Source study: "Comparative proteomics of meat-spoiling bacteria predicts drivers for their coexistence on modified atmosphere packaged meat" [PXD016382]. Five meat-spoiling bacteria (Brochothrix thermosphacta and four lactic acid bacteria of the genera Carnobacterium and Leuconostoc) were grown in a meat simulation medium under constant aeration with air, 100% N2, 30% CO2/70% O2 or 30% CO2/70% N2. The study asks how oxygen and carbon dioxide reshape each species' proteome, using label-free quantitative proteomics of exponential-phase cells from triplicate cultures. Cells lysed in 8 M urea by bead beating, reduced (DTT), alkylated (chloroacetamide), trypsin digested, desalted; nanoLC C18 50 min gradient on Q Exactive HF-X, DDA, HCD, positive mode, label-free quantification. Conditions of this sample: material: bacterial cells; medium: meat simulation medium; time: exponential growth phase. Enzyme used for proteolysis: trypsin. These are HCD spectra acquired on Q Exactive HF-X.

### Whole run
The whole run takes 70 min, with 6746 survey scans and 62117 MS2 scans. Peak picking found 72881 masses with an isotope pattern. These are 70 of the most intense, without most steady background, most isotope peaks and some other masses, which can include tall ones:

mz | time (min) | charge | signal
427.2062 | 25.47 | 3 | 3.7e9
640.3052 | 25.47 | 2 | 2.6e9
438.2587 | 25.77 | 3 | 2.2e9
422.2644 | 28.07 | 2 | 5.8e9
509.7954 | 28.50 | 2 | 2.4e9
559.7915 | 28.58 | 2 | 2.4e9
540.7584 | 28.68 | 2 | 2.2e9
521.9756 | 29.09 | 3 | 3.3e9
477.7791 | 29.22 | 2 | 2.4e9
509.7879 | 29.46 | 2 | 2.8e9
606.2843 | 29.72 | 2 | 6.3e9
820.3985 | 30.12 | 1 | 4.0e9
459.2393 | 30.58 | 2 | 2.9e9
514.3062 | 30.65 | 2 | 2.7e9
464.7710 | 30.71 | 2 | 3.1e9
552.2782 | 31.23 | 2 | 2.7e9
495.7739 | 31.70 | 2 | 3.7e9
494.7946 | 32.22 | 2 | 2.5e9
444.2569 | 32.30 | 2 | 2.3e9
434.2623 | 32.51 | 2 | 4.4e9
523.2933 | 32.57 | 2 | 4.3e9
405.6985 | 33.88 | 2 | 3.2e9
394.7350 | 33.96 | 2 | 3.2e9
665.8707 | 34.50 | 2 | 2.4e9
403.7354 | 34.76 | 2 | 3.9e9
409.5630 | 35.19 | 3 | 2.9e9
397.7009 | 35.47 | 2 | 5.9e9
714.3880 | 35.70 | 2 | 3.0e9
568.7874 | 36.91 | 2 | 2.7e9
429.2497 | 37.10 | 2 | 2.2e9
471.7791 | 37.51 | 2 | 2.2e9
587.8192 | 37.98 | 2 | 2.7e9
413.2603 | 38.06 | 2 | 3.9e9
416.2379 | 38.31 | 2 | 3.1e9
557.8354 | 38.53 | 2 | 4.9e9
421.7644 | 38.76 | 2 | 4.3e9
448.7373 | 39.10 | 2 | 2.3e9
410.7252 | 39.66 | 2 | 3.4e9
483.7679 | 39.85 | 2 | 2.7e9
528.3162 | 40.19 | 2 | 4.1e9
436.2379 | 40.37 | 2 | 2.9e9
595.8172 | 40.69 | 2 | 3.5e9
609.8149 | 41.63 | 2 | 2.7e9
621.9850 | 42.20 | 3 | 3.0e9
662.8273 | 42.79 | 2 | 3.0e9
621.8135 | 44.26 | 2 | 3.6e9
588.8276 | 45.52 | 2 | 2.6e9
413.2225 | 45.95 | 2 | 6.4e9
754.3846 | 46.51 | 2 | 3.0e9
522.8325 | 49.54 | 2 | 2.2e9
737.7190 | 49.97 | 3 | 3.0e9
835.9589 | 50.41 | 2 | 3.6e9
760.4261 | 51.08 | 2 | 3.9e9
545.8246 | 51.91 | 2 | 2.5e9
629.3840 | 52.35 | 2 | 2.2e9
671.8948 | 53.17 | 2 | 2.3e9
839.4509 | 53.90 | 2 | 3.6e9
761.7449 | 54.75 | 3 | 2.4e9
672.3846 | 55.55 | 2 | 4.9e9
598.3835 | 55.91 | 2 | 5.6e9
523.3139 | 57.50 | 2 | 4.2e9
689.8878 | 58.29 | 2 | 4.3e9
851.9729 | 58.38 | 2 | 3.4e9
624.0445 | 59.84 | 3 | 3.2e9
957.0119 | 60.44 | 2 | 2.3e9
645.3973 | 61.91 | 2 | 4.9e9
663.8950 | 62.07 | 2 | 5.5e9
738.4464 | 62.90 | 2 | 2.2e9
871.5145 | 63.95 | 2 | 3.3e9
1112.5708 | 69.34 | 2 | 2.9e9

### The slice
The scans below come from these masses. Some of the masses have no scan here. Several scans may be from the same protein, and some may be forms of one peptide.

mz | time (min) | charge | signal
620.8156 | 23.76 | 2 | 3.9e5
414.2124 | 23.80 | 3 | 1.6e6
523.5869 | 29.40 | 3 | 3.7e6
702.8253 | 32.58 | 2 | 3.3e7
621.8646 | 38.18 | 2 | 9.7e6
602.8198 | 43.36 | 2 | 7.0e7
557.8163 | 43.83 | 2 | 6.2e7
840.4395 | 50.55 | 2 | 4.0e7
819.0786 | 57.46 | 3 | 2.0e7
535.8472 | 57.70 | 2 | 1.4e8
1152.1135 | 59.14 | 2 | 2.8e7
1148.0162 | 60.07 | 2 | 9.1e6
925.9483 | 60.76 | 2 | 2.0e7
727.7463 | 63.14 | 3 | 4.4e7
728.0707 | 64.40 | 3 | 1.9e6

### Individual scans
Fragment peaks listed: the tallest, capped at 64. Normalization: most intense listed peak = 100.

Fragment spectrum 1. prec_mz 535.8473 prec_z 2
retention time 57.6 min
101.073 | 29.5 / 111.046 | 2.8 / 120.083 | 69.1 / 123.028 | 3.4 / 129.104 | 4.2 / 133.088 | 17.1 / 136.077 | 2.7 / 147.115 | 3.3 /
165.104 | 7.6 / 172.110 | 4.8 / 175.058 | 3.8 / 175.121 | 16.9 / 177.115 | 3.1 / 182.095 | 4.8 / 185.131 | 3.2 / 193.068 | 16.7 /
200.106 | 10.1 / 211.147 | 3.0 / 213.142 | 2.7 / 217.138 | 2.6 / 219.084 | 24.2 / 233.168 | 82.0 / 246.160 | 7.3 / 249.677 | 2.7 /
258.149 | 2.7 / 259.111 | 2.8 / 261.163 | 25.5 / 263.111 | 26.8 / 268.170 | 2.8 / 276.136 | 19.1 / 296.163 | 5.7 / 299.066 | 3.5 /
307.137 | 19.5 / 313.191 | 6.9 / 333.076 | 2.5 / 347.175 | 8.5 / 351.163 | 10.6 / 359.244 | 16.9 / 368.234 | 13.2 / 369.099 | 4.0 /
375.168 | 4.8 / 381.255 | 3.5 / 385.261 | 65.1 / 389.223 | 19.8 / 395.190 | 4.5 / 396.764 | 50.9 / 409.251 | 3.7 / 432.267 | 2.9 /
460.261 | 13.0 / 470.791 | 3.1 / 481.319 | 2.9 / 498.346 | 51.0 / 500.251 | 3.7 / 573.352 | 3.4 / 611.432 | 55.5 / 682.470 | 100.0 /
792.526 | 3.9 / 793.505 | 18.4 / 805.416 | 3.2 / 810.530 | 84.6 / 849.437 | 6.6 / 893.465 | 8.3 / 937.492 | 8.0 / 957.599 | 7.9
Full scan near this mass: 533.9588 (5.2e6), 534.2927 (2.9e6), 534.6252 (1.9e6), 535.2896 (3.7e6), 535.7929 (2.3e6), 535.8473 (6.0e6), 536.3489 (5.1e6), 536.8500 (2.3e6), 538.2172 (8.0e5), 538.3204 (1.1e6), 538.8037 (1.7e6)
Candidate sequences:
* LFQAILPIR 99%
Marked peaks: 101.073 [imm Q], 120.083 [imm F], 172.110 [int. QA-CO], 175.121 [y(1)+], 185.131 [int. AI], 200.106 [int. QA], 211.147 [int. LP], 233.168 [a(2)+], 249.677 [y(4)++], 261.163 [b(2)+], 276.136 [int. FQ], 313.191 [int. QAI], 347.175 [int. FQA], 368.234 [y(3)-NH3+], 385.261 [y(3)+], 389.223 [b(3)+], 432.267 [a(4)+], 460.261 [b(4)+], 470.791 [y(8)-NH3++], 481.319 [y(4)-NH3+], 498.346 [y(4)+], 573.352 [b(5)+], 611.432 [y(5)+], 682.470 [y(6)+], 793.505 [y(7)-NH3+], 810.530 [y(7)+], 957.599 [y(8)+]

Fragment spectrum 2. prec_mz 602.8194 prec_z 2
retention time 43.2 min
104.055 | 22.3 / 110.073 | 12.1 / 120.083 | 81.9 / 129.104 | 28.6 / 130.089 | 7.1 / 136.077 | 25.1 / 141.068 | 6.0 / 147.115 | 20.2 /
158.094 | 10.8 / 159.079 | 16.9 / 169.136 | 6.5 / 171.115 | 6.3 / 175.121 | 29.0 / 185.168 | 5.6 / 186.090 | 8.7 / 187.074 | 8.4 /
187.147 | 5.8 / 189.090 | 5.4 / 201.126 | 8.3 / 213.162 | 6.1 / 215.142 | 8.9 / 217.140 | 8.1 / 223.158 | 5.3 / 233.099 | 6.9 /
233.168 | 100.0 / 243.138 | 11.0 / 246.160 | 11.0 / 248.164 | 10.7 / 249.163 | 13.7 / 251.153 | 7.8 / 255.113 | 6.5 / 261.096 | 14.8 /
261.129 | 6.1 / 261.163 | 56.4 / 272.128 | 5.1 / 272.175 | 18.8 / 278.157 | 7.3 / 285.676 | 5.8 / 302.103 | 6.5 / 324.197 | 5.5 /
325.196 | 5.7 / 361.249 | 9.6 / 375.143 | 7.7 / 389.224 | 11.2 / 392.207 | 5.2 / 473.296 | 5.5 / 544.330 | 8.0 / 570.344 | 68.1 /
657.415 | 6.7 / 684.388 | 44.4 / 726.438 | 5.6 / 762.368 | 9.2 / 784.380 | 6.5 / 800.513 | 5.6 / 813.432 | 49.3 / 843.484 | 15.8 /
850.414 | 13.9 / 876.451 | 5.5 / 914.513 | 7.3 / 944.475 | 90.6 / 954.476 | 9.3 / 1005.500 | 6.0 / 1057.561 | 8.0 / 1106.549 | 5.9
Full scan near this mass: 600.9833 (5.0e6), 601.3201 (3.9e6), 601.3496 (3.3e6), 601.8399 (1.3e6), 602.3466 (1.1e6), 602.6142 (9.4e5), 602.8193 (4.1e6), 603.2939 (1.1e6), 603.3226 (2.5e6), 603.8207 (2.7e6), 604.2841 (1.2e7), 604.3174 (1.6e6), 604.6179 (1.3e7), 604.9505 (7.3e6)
Candidate sequences:
* FLMENPQVAR 99%
Marked peaks: 104.055 [imm M], 120.083 [imm F], 158.094 [y(1)-NH3+], 171.115 [int. VA], 175.121 [y(1)+], 233.099 [int. ME-CO], 233.168 [a(2)+], 246.160 [y(2)+], 261.096 [int. ME], 261.163 [b(2)+], 285.676 [y(5)++], 392.207 [b(3)+], 570.344 [y(5)+], 684.388 [y(6)+], 813.432 [y(7)+], 944.475 [y(8)+], 1057.561 [y(9)+]
Looks chimeric with: TSTAGEIANAIR (2+), giving 189.090 [b(2)+], 544.330 [y(5)+], 657.415 [y(6)+], 843.484 [y(8)+], 914.513 [y(9)+]

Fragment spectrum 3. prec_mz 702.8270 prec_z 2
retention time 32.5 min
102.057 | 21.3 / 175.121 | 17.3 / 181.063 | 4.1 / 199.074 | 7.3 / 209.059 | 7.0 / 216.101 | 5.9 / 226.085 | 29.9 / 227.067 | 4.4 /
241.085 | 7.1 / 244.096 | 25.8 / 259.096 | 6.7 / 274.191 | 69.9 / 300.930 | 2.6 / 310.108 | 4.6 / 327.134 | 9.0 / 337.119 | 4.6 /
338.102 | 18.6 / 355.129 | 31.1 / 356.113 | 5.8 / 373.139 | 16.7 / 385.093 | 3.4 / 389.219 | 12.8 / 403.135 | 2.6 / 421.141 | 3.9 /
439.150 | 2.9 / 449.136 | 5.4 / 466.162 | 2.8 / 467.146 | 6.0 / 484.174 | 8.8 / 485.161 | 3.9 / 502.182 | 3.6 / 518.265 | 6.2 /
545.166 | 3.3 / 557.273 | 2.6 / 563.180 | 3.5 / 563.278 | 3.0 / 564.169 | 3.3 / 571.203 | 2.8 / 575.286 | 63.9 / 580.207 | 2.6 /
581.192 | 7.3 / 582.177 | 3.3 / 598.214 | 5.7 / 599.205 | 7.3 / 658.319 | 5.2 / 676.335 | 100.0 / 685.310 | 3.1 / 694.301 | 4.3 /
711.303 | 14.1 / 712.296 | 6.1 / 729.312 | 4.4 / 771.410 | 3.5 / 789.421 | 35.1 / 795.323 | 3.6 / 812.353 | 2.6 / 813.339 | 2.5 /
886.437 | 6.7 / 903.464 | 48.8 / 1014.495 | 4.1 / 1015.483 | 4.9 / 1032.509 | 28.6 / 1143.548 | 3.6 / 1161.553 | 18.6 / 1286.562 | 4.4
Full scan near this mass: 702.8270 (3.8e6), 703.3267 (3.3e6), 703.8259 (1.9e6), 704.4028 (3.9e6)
Candidate sequences:
* ENEENLTGEDVR 99%
Marked peaks: 102.057 [a(1)+], 175.121 [y(1)+], 216.101 [a(2)+], 226.085 [b(2)-H2O+], 227.067 [b(2)-NH3+], 241.085 [int. EE-H2O], 244.096 [b(2)+], 259.096 [int. EE], 274.191 [y(2)+], 355.129 [b(3)-H2O+], 356.113 [b(3)-NH3+], 373.139 [b(3)+], 389.219 [y(3)+], 484.174 [b(4)-H2O+], 485.161 [b(4)-NH3+], 502.182 [b(4)+], 518.265 [y(4)+], 557.273 [y(5)-H2O+], 575.286 [y(5)+], 598.214 [b(5)-H2O+], 599.205 [b(5)-NH3+], 658.319 [y(6)-H2O+], 676.335 [y(6)+], 711.303 [b(6)-H2O+], 729.312 [b(6)+], 771.410 [y(7)-H2O+], 789.421 [y(7)+], 812.353 [b(7)-H2O+], 813.339 [b(7)-NH3+], 886.437 [y(8)-NH3+], 903.464 [y(8)+], 1014.495 [y(9)-H2O+], 1015.483 [y(9)-NH3+], 1032.509 [y(9)+], 1143.548 [y(10)-H2O+], 1161.553 [y(10)+]

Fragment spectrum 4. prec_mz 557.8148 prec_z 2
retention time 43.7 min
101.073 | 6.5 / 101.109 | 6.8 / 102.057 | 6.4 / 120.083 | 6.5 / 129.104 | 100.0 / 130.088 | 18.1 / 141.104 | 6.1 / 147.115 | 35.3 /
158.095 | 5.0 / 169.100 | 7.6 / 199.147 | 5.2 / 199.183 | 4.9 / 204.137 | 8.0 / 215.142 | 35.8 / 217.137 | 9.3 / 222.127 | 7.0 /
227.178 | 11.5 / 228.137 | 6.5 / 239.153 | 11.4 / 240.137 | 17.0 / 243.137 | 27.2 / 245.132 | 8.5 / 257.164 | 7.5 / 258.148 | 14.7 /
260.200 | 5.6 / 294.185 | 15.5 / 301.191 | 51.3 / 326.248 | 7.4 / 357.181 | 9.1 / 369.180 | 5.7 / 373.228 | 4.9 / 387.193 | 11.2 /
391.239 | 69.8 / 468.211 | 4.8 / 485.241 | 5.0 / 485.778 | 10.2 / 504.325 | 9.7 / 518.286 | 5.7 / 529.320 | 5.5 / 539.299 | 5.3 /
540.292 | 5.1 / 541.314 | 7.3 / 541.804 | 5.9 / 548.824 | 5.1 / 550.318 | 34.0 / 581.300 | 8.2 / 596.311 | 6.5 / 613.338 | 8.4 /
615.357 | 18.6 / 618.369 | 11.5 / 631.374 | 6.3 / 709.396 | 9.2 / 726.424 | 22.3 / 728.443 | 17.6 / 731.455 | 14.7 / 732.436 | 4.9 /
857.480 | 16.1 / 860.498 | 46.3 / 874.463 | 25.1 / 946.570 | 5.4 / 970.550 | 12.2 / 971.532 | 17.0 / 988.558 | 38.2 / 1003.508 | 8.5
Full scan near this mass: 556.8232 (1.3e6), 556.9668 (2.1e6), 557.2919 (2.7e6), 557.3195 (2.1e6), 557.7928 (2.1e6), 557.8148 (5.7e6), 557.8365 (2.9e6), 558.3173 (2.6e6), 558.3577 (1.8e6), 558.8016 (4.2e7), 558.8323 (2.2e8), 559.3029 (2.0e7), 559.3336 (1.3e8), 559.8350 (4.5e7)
Candidate sequences:
* SGLEISNLPGK 99%
Marked peaks: 101.109 [imm K], 102.057 [imm E], 129.104 [y(1)-H2O+], 130.088 [y(1)-NH3+], 147.115 [y(1)+], 204.137 [y(2)+], 240.137 [b(3)-H2O+], 258.148 [b(3)+], 301.191 [y(3)+], 369.180 [b(4)-H2O+], 387.193 [b(4)+], 615.357 [y(6)+], 728.443 [y(7)+], 857.480 [y(8)+]
Looks chimeric with: LENELEELK (2+), giving 243.137 [b(2)+], 260.200 [y(2)+], 357.181 [b(3)+], 518.286 [y(4)+], 631.374 [y(5)+], 874.463 [y(7)+], 1003.508 [y(8)+]

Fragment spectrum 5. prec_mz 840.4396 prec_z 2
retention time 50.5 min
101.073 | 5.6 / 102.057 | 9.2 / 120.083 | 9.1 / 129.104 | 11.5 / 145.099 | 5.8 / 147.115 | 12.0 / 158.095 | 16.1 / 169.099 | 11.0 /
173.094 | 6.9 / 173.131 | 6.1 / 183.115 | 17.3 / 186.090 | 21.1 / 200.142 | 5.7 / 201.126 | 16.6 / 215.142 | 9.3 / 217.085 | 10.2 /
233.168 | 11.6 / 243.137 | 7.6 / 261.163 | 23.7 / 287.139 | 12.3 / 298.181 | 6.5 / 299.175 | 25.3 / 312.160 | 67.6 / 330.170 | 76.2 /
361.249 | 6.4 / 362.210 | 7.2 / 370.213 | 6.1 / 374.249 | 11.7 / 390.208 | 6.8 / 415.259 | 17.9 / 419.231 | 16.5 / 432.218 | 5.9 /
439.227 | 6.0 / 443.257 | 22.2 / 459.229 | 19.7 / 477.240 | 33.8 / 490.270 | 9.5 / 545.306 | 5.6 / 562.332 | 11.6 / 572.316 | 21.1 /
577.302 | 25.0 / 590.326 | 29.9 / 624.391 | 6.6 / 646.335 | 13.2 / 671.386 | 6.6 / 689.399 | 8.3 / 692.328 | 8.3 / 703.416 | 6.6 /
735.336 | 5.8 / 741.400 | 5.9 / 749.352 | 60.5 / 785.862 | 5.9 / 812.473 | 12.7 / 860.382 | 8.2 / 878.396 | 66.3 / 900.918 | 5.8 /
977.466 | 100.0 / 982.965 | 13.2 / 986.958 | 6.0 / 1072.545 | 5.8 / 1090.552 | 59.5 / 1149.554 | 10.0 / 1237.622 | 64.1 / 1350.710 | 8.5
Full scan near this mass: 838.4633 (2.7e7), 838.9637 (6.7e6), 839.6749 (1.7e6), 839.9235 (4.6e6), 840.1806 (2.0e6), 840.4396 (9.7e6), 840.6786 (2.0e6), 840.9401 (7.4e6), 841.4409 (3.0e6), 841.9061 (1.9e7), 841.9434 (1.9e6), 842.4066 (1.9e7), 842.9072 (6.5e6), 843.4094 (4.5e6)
Candidate sequences:
* ISEIFIVEGDSAGGSAK 50%
* LSELFIVEGDSAGGSAK 25%
* ISELFIVEGDSAGGSAK 25%
Marked peaks (best match): 102.057 [imm E], 120.083 [imm F], 129.104 [y(1)-H2O+], 147.115 [y(1)+], 173.131 [a(2)+], 183.115 [b(2)-H2O+], 186.090 [int. AGG], 200.142 [y(2)-H2O+], 201.126 [b(2)+], 215.142 [int. EI-CO], 217.085 [int. SE], 233.168 [int. IF-CO], 243.137 [int. EI], 261.163 [int. IF], 312.160 [b(3)-H2O+], 330.170 [b(3)+], 362.210 [y(4)+], 374.249 [int. IFI], 390.208 [int. EIF], 415.259 [a(4)+], 419.231 [y(5)+], 443.257 [b(4)+], 477.240 [int. SEIF], 490.270 [y(6)+], 562.332 [a(5)+], 572.316 [b(5)-H2O+], 577.302 [y(7)+], 590.326 [b(5)+], 692.328 [y(8)+], 703.416 [b(6)+], 749.352 [y(9)+], 860.382 [y(10)-H2O+], 878.396 [y(10)+], 977.466 [y(11)+], 1072.545 [y(12)-H2O+], 1090.552 [y(12)+], 1237.622 [y(13)+], 1350.710 [y(14)+]

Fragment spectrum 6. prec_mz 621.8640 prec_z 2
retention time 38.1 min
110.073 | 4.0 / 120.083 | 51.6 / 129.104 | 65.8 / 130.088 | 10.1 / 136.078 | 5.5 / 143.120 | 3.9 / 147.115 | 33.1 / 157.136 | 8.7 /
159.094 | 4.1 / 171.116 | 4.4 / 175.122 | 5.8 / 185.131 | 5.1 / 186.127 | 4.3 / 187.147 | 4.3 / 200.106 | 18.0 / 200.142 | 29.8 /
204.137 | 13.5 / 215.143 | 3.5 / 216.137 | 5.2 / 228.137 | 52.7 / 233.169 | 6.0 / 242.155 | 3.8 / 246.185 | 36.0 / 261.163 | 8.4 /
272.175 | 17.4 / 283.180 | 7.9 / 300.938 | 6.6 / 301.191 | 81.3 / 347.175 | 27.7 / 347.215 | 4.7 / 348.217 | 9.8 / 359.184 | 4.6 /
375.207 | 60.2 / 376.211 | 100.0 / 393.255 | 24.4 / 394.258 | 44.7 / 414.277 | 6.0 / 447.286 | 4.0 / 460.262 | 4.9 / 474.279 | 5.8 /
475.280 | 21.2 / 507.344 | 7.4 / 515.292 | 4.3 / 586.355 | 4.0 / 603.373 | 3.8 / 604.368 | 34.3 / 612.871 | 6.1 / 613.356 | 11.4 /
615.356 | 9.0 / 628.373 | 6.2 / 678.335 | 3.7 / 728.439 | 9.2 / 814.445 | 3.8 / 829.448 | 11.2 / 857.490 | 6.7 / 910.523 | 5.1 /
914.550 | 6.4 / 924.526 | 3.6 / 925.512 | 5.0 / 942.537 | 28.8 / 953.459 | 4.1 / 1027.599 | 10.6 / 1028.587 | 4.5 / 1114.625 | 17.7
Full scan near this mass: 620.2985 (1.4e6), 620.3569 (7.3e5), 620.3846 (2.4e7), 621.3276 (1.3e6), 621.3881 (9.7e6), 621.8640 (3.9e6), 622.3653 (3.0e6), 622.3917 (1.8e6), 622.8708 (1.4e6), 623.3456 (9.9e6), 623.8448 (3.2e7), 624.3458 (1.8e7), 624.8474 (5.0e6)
Relative to scan 4, this peptide measures about 128.10 Da heavier. Shared peaks include scan 4's y(1)+, y(2)+, y(3)+, y(6)+, y(7)+ and y(8)+. Moved by the same mass: scan 4's b(4)+ to 515.292 (b(5)+ here).
Candidate sequences:
* KSGLEISNLPGK 99%
Marked peaks: 129.104 [y(1)-H2O+], 130.088 [y(1)-NH3+], 147.115 [y(1)+], 186.127 [y(2)-H2O+], 204.137 [y(2)+], 216.137 [b(2)+], 283.180 [y(3)-H2O+], 301.191 [y(3)+], 414.277 [y(4)+], 515.292 [b(5)+], 613.356 [precursor-NH3++], 615.356 [y(6)+], 628.373 [b(6)+], 728.439 [y(7)+], 829.448 [b(8)+], 857.490 [y(8)+], 924.526 [b(9)-H2O+], 925.512 [b(9)-NH3+], 942.537 [b(9)+], 1027.599 [y(10)+], 1114.625 [y(11)+]

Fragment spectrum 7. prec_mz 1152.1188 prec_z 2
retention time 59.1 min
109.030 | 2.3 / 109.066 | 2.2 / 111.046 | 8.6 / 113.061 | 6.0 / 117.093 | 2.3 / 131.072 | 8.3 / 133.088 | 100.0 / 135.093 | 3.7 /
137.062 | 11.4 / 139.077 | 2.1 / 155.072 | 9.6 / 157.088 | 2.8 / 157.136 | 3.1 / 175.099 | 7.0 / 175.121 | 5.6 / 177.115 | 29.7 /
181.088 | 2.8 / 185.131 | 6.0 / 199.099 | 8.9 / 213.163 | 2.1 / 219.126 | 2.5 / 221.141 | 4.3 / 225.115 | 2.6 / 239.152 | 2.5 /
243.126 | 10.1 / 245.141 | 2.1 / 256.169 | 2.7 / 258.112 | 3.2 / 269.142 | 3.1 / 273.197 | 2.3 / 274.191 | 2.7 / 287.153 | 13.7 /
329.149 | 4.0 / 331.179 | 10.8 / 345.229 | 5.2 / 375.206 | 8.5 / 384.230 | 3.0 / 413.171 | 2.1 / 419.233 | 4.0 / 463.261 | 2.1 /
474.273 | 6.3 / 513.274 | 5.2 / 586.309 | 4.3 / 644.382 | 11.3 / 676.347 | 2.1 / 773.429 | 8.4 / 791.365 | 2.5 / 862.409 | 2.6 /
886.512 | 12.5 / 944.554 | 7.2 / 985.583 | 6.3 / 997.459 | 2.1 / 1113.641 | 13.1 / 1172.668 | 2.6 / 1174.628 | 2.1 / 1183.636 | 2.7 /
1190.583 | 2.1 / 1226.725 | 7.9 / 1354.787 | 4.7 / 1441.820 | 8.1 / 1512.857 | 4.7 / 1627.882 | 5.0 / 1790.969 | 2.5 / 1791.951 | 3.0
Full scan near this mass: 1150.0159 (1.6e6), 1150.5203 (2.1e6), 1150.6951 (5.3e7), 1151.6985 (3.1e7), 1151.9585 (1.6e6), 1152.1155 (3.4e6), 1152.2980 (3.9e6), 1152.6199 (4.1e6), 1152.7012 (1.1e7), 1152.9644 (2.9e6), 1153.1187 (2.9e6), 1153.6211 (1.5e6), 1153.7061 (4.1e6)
Candidate sequences:
* ALAQEYDASQIQVLEGLEAVR 99%
Marked peaks: 157.136 [a(2)+], 175.121 [y(1)+], 185.131 [b(2)+], 256.169 [b(3)+], 274.191 [y(2)+], 329.149 [int. AQE], 345.229 [y(3)+], 384.230 [b(4)+], 474.273 [y(4)+], 513.274 [b(5)+], 644.382 [y(6)+], 773.429 [y(7)+], 791.365 [b(7)+], 862.409 [b(8)+], 886.512 [y(8)+], 985.583 [y(9)+], 1113.641 [y(10)+], 1190.583 [b(11)+], 1226.725 [y(11)+], 1354.787 [y(12)+], 1441.820 [y(13)+], 1512.857 [y(14)+], 1627.882 [y(15)+]

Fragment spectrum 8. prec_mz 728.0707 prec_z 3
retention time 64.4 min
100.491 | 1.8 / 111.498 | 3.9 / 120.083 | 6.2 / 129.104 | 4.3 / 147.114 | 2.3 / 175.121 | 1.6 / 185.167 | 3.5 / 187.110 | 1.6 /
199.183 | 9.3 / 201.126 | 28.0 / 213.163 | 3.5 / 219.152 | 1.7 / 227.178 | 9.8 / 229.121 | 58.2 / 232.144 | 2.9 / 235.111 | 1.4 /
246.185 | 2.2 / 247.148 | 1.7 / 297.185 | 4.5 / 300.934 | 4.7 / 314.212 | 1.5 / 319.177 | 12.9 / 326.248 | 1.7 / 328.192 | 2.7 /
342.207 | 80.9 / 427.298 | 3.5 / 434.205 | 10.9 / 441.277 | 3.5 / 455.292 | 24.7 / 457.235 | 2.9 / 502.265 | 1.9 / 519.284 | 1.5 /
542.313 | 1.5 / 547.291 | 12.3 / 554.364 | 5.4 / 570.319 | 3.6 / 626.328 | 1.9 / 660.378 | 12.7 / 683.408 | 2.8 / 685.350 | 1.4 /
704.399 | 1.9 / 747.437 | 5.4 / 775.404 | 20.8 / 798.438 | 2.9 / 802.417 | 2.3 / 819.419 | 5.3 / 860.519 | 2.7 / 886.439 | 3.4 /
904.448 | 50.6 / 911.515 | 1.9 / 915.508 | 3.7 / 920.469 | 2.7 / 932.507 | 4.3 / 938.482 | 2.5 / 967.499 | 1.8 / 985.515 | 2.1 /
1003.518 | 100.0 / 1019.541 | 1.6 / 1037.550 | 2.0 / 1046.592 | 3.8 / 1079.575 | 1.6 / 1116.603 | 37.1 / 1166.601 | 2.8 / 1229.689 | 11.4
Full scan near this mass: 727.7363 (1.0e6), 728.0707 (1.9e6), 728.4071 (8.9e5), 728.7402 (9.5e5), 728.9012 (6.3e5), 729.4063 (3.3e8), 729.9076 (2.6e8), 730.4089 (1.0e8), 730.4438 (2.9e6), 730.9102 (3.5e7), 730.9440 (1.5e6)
Candidate sequences:
* VSGGLHGVGSSVVN(deam)ALSSVLDVK 90%
Marked peaks: 129.104 [y(1)-H2O+], 147.114 [y(1)+], 187.110 [b(2)+], 246.185 [y(2)+], 519.284 [b(12)++], 626.328 [b(14)++], 747.437 [y(7)+], 860.519 [y(8)+], 920.469 [b(11)-H2O+], 938.482 [b(11)+], 1019.541 [b(12)-H2O+], 1037.550 [b(12)+], 1046.592 [y(10)+]

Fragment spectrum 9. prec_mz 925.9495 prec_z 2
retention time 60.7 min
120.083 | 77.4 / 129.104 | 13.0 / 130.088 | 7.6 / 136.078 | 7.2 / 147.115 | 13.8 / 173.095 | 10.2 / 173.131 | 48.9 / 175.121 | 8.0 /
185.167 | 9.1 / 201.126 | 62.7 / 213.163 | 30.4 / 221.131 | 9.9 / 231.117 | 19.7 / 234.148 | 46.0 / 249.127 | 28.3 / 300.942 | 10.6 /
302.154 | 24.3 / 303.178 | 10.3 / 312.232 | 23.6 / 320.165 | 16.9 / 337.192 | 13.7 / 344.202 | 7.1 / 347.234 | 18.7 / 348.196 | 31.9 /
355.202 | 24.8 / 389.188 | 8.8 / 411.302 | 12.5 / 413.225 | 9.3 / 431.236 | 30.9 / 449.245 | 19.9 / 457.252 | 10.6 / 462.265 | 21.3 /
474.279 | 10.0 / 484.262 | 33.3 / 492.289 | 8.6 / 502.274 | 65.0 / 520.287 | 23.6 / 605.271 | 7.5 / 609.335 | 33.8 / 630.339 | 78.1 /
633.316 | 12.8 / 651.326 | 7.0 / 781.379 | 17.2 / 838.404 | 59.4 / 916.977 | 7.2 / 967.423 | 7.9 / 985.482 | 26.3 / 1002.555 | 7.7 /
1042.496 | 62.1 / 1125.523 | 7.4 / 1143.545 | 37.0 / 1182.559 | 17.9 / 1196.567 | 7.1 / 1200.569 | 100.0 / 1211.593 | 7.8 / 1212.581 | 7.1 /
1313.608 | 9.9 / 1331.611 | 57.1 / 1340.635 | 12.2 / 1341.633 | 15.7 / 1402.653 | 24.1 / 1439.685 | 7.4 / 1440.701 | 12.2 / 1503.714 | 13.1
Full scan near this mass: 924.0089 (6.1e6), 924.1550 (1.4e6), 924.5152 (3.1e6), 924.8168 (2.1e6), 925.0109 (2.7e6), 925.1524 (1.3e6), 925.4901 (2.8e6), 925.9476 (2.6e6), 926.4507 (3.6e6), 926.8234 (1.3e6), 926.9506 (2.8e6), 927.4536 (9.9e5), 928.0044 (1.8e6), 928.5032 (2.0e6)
Candidate sequences:
* SLFTAMGTGFGGDFDISK 99%
Marked peaks: 120.083 [imm F], 129.104 [y(1)-H2O+], 130.088 [y(1)-NH3+], 147.115 [y(1)+], 173.095 [int. TA], 173.131 [a(2)+], 201.126 [b(2)+], 221.131 [int. FT-CO], 231.117 [int. FT-H2O], 234.148 [y(2)+], 249.127 [int. FT], 302.154 [int. FTA-H2O], 320.165 [int. FTA], 347.234 [y(3)+], 348.196 [b(3)+], 431.236 [b(4)-H2O+], 449.245 [b(4)+], 462.265 [y(4)+], 492.289 [a(5)+], 502.274 [b(5)-H2O+], 520.287 [b(5)+], 609.335 [y(5)+], 633.316 [b(6)-H2O+], 651.326 [b(6)+], 781.379 [y(7)+], 838.404 [y(8)+], 985.482 [y(9)+], 1042.496 [y(10)+], 1143.545 [y(11)+], 1182.559 [y(12)-H2O+], 1200.569 [y(12)+], 1313.608 [y(13)-H2O+], 1331.611 [y(13)+], 1402.653 [y(14)+]

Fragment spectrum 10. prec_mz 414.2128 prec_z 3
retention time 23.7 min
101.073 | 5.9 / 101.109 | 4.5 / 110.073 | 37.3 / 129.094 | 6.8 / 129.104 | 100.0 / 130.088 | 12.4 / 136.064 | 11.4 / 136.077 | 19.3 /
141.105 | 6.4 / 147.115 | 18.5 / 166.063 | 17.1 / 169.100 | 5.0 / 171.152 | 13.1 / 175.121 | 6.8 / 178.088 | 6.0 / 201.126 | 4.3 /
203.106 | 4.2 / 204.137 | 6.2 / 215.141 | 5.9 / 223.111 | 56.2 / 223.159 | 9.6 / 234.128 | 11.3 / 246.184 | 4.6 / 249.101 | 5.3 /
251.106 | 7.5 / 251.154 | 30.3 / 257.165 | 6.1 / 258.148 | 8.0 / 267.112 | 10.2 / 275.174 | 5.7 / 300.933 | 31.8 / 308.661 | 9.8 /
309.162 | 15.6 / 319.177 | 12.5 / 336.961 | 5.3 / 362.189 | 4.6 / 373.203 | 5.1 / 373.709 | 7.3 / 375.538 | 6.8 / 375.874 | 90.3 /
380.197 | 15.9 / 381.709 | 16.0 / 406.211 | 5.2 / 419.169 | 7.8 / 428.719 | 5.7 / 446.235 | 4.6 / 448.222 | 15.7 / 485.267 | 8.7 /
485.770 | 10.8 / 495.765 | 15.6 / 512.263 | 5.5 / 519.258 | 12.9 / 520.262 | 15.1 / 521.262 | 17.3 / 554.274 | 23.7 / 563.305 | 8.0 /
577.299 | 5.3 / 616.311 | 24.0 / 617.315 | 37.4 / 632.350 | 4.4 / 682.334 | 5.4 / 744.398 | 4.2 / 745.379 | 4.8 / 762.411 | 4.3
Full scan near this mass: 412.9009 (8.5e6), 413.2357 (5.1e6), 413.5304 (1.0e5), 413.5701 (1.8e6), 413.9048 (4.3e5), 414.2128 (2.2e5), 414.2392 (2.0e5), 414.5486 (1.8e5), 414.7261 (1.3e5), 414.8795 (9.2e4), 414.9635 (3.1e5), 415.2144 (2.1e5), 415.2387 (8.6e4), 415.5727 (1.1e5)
Candidate sequences:
* SYVEHLNHNK 99%
Marked peaks: 101.109 [imm K], 110.073 [imm H], 129.104 [y(1)-H2O+], 130.088 [y(1)-NH3+], 136.077 [imm Y], 147.115 [y(1)+], 223.111 [a(2)+], 251.106 [b(2)+], 381.709 [y(6)++], 446.235 [y(7)++], 495.765 [y(8)++], 512.263 [y(4)+], 577.299 [y(9)++], 745.379 [y(6)-NH3+], 762.411 [y(6)+]
Looks chimeric with: LHELKPAEGSR (3+), giving 175.121 [y(1)+], 251.154 [b(2)+], 319.177 [y(3)+], 380.197 [b(3)+], 448.222 [y(4)+], 519.258 [y(5)+], 616.311 [y(6)+]

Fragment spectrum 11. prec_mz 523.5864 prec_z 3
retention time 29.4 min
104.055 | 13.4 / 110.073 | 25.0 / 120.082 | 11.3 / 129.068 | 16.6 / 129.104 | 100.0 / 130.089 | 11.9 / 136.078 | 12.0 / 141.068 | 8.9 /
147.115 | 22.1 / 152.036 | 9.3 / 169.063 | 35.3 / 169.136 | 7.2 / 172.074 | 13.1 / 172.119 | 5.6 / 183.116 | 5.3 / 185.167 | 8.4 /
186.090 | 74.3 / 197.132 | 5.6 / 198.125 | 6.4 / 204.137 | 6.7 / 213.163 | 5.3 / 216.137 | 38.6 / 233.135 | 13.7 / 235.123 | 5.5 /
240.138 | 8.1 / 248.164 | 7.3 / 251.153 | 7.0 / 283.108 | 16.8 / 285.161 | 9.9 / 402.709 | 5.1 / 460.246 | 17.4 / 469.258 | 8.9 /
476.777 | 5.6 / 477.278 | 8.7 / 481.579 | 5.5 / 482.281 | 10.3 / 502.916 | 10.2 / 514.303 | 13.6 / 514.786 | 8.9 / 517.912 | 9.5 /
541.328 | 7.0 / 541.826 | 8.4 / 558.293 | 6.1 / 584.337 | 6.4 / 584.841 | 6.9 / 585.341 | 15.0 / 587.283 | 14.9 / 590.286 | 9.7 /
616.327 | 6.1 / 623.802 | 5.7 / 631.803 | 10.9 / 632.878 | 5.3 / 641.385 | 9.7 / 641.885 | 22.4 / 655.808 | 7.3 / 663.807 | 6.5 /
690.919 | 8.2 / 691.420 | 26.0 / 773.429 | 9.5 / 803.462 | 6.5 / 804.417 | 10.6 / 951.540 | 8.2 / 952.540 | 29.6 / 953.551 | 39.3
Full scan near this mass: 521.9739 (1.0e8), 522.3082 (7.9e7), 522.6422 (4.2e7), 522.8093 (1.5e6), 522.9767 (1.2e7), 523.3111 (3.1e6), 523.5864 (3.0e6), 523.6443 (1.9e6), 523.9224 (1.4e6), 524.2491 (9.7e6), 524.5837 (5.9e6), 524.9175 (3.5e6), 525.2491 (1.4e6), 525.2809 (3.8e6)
Candidate sequences:
* D(-h2o)GQIHYQEFHQGK 70%
* something else 30%
Marked peaks: 110.073 [imm H], 120.082 [imm F], 129.104 [y(1)-H2O+], 130.089 [y(1)-NH3+], 136.078 [imm Y], 147.115 [y(1)+], 204.137 [y(2)+], 283.108 [b(3)+], 469.258 [y(4)+], 517.912 [precursor-NH3+++], 587.283 [y(9)++], 616.327 [y(5)+]

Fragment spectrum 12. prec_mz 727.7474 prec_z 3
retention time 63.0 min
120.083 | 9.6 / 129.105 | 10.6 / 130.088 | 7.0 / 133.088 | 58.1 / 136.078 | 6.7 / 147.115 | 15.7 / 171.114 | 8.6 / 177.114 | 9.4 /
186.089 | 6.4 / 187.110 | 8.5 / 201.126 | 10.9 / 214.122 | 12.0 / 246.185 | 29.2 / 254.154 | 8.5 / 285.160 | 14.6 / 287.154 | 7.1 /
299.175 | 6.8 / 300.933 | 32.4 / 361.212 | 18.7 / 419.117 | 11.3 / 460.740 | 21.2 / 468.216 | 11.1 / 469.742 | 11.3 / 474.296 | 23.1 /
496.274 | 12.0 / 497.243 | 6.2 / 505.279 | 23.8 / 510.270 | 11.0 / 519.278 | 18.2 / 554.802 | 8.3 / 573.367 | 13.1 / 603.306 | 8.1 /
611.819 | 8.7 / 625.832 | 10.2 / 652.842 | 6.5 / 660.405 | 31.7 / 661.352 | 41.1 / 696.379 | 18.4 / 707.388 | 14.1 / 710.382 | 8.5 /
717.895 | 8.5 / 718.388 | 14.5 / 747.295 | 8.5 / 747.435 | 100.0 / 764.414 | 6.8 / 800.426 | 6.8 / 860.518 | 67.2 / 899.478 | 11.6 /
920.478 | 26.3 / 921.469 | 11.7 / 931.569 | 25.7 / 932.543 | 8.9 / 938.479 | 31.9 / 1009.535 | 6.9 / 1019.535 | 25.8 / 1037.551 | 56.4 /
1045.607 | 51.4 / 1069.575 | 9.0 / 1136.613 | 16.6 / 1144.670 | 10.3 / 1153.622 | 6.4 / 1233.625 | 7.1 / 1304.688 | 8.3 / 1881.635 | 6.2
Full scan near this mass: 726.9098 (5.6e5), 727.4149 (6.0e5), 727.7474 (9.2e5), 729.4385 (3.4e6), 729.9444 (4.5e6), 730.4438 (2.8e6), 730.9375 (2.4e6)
Relative to scan 8, this peptide measures about 0.97 Da lighter. The peaks in common include that scan's b(2)+, b(11)+, b(12)+, b(12)++, y(1)+, y(2)+, y(7)+ and y(8)+. Shifted by that mass, divided by the ion's charge: that scan's b(14)++ to 625.832, y(10)+ to 1045.607.
Candidate sequences:
* VSGGLHGVGSSVVNALSSVLDVK 99%
Marked peaks: 129.105 [y(1)-H2O+], 130.088 [y(1)-NH3+], 147.115 [y(1)+], 171.114 [int. GL], 186.089 [int. NA], 187.110 [b(2)+], 201.126 [int. LS], 214.122 [int. VN], 246.185 [y(2)+], 285.160 [int. VNA], 299.175 [int. NAL], 361.212 [y(3)+], 460.740 [b(11)-H2O++], 469.742 [b(11)++], 474.296 [y(4)+], 510.270 [b(12)-H2O++], 519.278 [b(12)++], 573.367 [y(5)+], 625.832 [b(14)++], 652.842 [b(15)-NH3++], 660.405 [y(6)+], 661.352 [b(15)++], 707.388 [b(8)+], 717.895 [b(16)++], 747.435 [y(7)+], 764.414 [b(9)+], 860.518 [y(8)+], 920.478 [b(11)-H2O+], 931.569 [y(9)+], 938.479 [b(11)+], 1009.535 [b(22)-NH3++], 1019.535 [b(12)-H2O+], 1037.551 [b(12)+], 1045.607 [y(10)+], 1136.613 [b(13)+], 1144.670 [y(11)+], 1233.625 [b(14)-NH3+], 1304.688 [b(15)-NH3+]

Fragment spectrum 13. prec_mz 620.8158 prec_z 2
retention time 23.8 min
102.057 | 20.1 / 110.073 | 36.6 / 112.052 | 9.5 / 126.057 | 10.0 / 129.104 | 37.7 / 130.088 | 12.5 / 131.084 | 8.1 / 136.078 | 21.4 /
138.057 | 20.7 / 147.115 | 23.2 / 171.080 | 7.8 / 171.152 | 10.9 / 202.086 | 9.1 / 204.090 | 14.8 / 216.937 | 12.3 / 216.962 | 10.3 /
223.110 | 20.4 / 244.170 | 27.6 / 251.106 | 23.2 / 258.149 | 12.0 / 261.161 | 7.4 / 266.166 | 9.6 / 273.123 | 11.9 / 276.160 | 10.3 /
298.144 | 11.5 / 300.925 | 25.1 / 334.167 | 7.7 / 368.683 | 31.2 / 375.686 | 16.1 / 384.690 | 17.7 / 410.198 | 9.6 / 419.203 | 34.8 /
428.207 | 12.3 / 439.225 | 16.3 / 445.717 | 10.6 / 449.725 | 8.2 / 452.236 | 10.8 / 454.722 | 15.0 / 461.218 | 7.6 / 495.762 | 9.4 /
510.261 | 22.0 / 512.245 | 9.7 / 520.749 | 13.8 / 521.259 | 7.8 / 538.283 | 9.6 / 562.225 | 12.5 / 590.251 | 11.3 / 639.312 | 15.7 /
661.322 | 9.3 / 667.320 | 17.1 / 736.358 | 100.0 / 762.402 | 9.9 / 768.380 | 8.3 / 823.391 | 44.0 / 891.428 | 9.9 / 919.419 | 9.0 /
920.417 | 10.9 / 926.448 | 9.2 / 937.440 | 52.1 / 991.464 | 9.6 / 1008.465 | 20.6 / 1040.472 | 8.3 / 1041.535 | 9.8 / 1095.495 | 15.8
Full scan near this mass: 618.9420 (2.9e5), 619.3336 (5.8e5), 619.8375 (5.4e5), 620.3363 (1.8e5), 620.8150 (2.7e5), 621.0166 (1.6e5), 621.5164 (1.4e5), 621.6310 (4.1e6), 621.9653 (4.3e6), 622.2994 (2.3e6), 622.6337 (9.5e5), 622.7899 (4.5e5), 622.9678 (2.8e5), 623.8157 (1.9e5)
The same neutral mass as scan 10, at another charge and at about the same time. Recurring here: scan 10's b(2)+, y(1)+, y(6)+ and y(8)++.
Candidate sequences:
* SYVEHLNHNK 99%
Marked peaks: 102.057 [imm E], 110.073 [imm H], 129.104 [y(1)-H2O+], 130.088 [y(1)-NH3+], 136.078 [imm Y], 147.115 [y(1)+], 223.110 [a(2)+], 251.106 [b(2)+], 261.161 [y(2)+], 495.762 [y(8)++], 762.402 [y(6)+], 891.428 [y(7)+]

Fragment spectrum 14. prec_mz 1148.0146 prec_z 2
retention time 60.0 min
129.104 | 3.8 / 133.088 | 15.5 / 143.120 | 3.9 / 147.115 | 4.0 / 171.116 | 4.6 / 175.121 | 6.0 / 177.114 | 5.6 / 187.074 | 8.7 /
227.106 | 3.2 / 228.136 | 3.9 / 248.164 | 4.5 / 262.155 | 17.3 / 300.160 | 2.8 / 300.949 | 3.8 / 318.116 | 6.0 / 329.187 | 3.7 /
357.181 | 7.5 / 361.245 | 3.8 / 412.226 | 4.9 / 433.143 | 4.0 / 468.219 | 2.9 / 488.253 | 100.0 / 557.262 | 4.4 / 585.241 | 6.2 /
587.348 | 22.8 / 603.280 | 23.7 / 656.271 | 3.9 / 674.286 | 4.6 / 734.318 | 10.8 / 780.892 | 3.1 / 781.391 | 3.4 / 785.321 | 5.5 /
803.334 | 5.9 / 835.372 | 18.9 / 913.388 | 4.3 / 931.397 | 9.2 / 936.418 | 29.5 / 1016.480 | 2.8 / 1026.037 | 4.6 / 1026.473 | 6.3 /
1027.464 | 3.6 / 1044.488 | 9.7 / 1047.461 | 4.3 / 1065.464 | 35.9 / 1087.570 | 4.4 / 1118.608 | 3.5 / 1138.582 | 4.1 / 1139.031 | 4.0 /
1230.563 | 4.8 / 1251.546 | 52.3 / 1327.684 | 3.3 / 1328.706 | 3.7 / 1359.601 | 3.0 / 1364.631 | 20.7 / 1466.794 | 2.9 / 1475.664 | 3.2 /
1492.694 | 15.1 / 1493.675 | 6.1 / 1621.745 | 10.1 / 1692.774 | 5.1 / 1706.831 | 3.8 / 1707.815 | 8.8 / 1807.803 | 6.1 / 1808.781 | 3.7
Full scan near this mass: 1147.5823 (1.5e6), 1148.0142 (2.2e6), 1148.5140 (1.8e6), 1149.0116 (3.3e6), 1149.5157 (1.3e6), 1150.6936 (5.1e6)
Candidate sequences:
* GLGEMDAEQLWETTMDPESR 99%
Marked peaks: 143.120 [a(2)+], 171.116 [b(2)+], 175.121 [y(1)+], 187.074 [int. GE], 227.106 [int. PE], 228.136 [b(3)+], 262.155 [y(2)+], 300.160 [int. LGE], 318.116 [int. GEM], 329.187 [a(4)+], 357.181 [b(4)+], 433.143 [int. GEMD], 488.253 [y(4)+], 585.241 [b(6)-H2O+], 603.280 [y(5)+], 674.286 [b(7)+], 734.318 [y(6)+], 785.321 [b(8)-H2O+], 803.334 [b(8)+], 835.372 [y(7)+], 913.388 [b(9)-H2O+], 931.397 [b(9)+], 936.418 [y(8)+], 1016.480 [a(10)+], 1026.473 [b(10)-H2O+], 1044.488 [b(10)+], 1047.461 [y(9)-H2O+], 1065.464 [y(9)+], 1230.563 [b(11)+], 1251.546 [y(10)+], 1359.601 [b(12)+], 1364.631 [y(11)+], 1475.664 [y(12)-NH3+], 1492.694 [y(12)+], 1621.745 [y(13)+], 1692.774 [y(14)+], 1807.803 [y(15)+]

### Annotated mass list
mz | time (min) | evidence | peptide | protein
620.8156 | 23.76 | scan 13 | SYVEHLNHNK | gyrB
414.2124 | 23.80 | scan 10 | SYVEHLNHNK | gyrB
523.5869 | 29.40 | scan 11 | D(-h2o)GQIHYQEFHQGK (uncertain) | gyrB, if the peptide is right
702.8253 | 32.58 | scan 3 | ENEENLTGEDVR | gyrB
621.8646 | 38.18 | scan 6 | KSGLEISNLPGK | gyrB
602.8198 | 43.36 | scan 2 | FLMENPQVAR | gyrB
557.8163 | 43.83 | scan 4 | SGLEISNLPGK | gyrB
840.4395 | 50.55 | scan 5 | ISEIFIVEGDSAGGSAK (I or L uncertain) | gyrB
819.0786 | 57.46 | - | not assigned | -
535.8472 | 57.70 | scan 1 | LFQAILPIR | gyrB
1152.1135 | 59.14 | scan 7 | ALAQEYDASQIQVLEGLEAVR | gyrB
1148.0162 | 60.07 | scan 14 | GLGEMDAEQLWETTMDPESR | gyrB
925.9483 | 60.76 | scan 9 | SLFTAMGTGFGGDFDISK | gyrB
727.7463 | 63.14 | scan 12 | VSGGLHGVGSSVVNALSSVLDVK | gyrB
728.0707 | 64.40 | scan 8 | VSGGLHGVGSSVVN(deam)ALSSVLDVK | gyrB

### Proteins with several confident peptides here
- Scans 1, 2, 3, 4, 5, 6, 7, 8, 9, 10, 12, 13 and 14: 11 peptides of DNA gyrase subunit B (gyrB, A0AAW8RA03). These scans cover residues 10-30, 120-142, 235-244, 316-327, 371-380, 406-417, 428-444, 450-458, 480-497 and 582-601 of its 645 residues. Scan 11 may belong here too.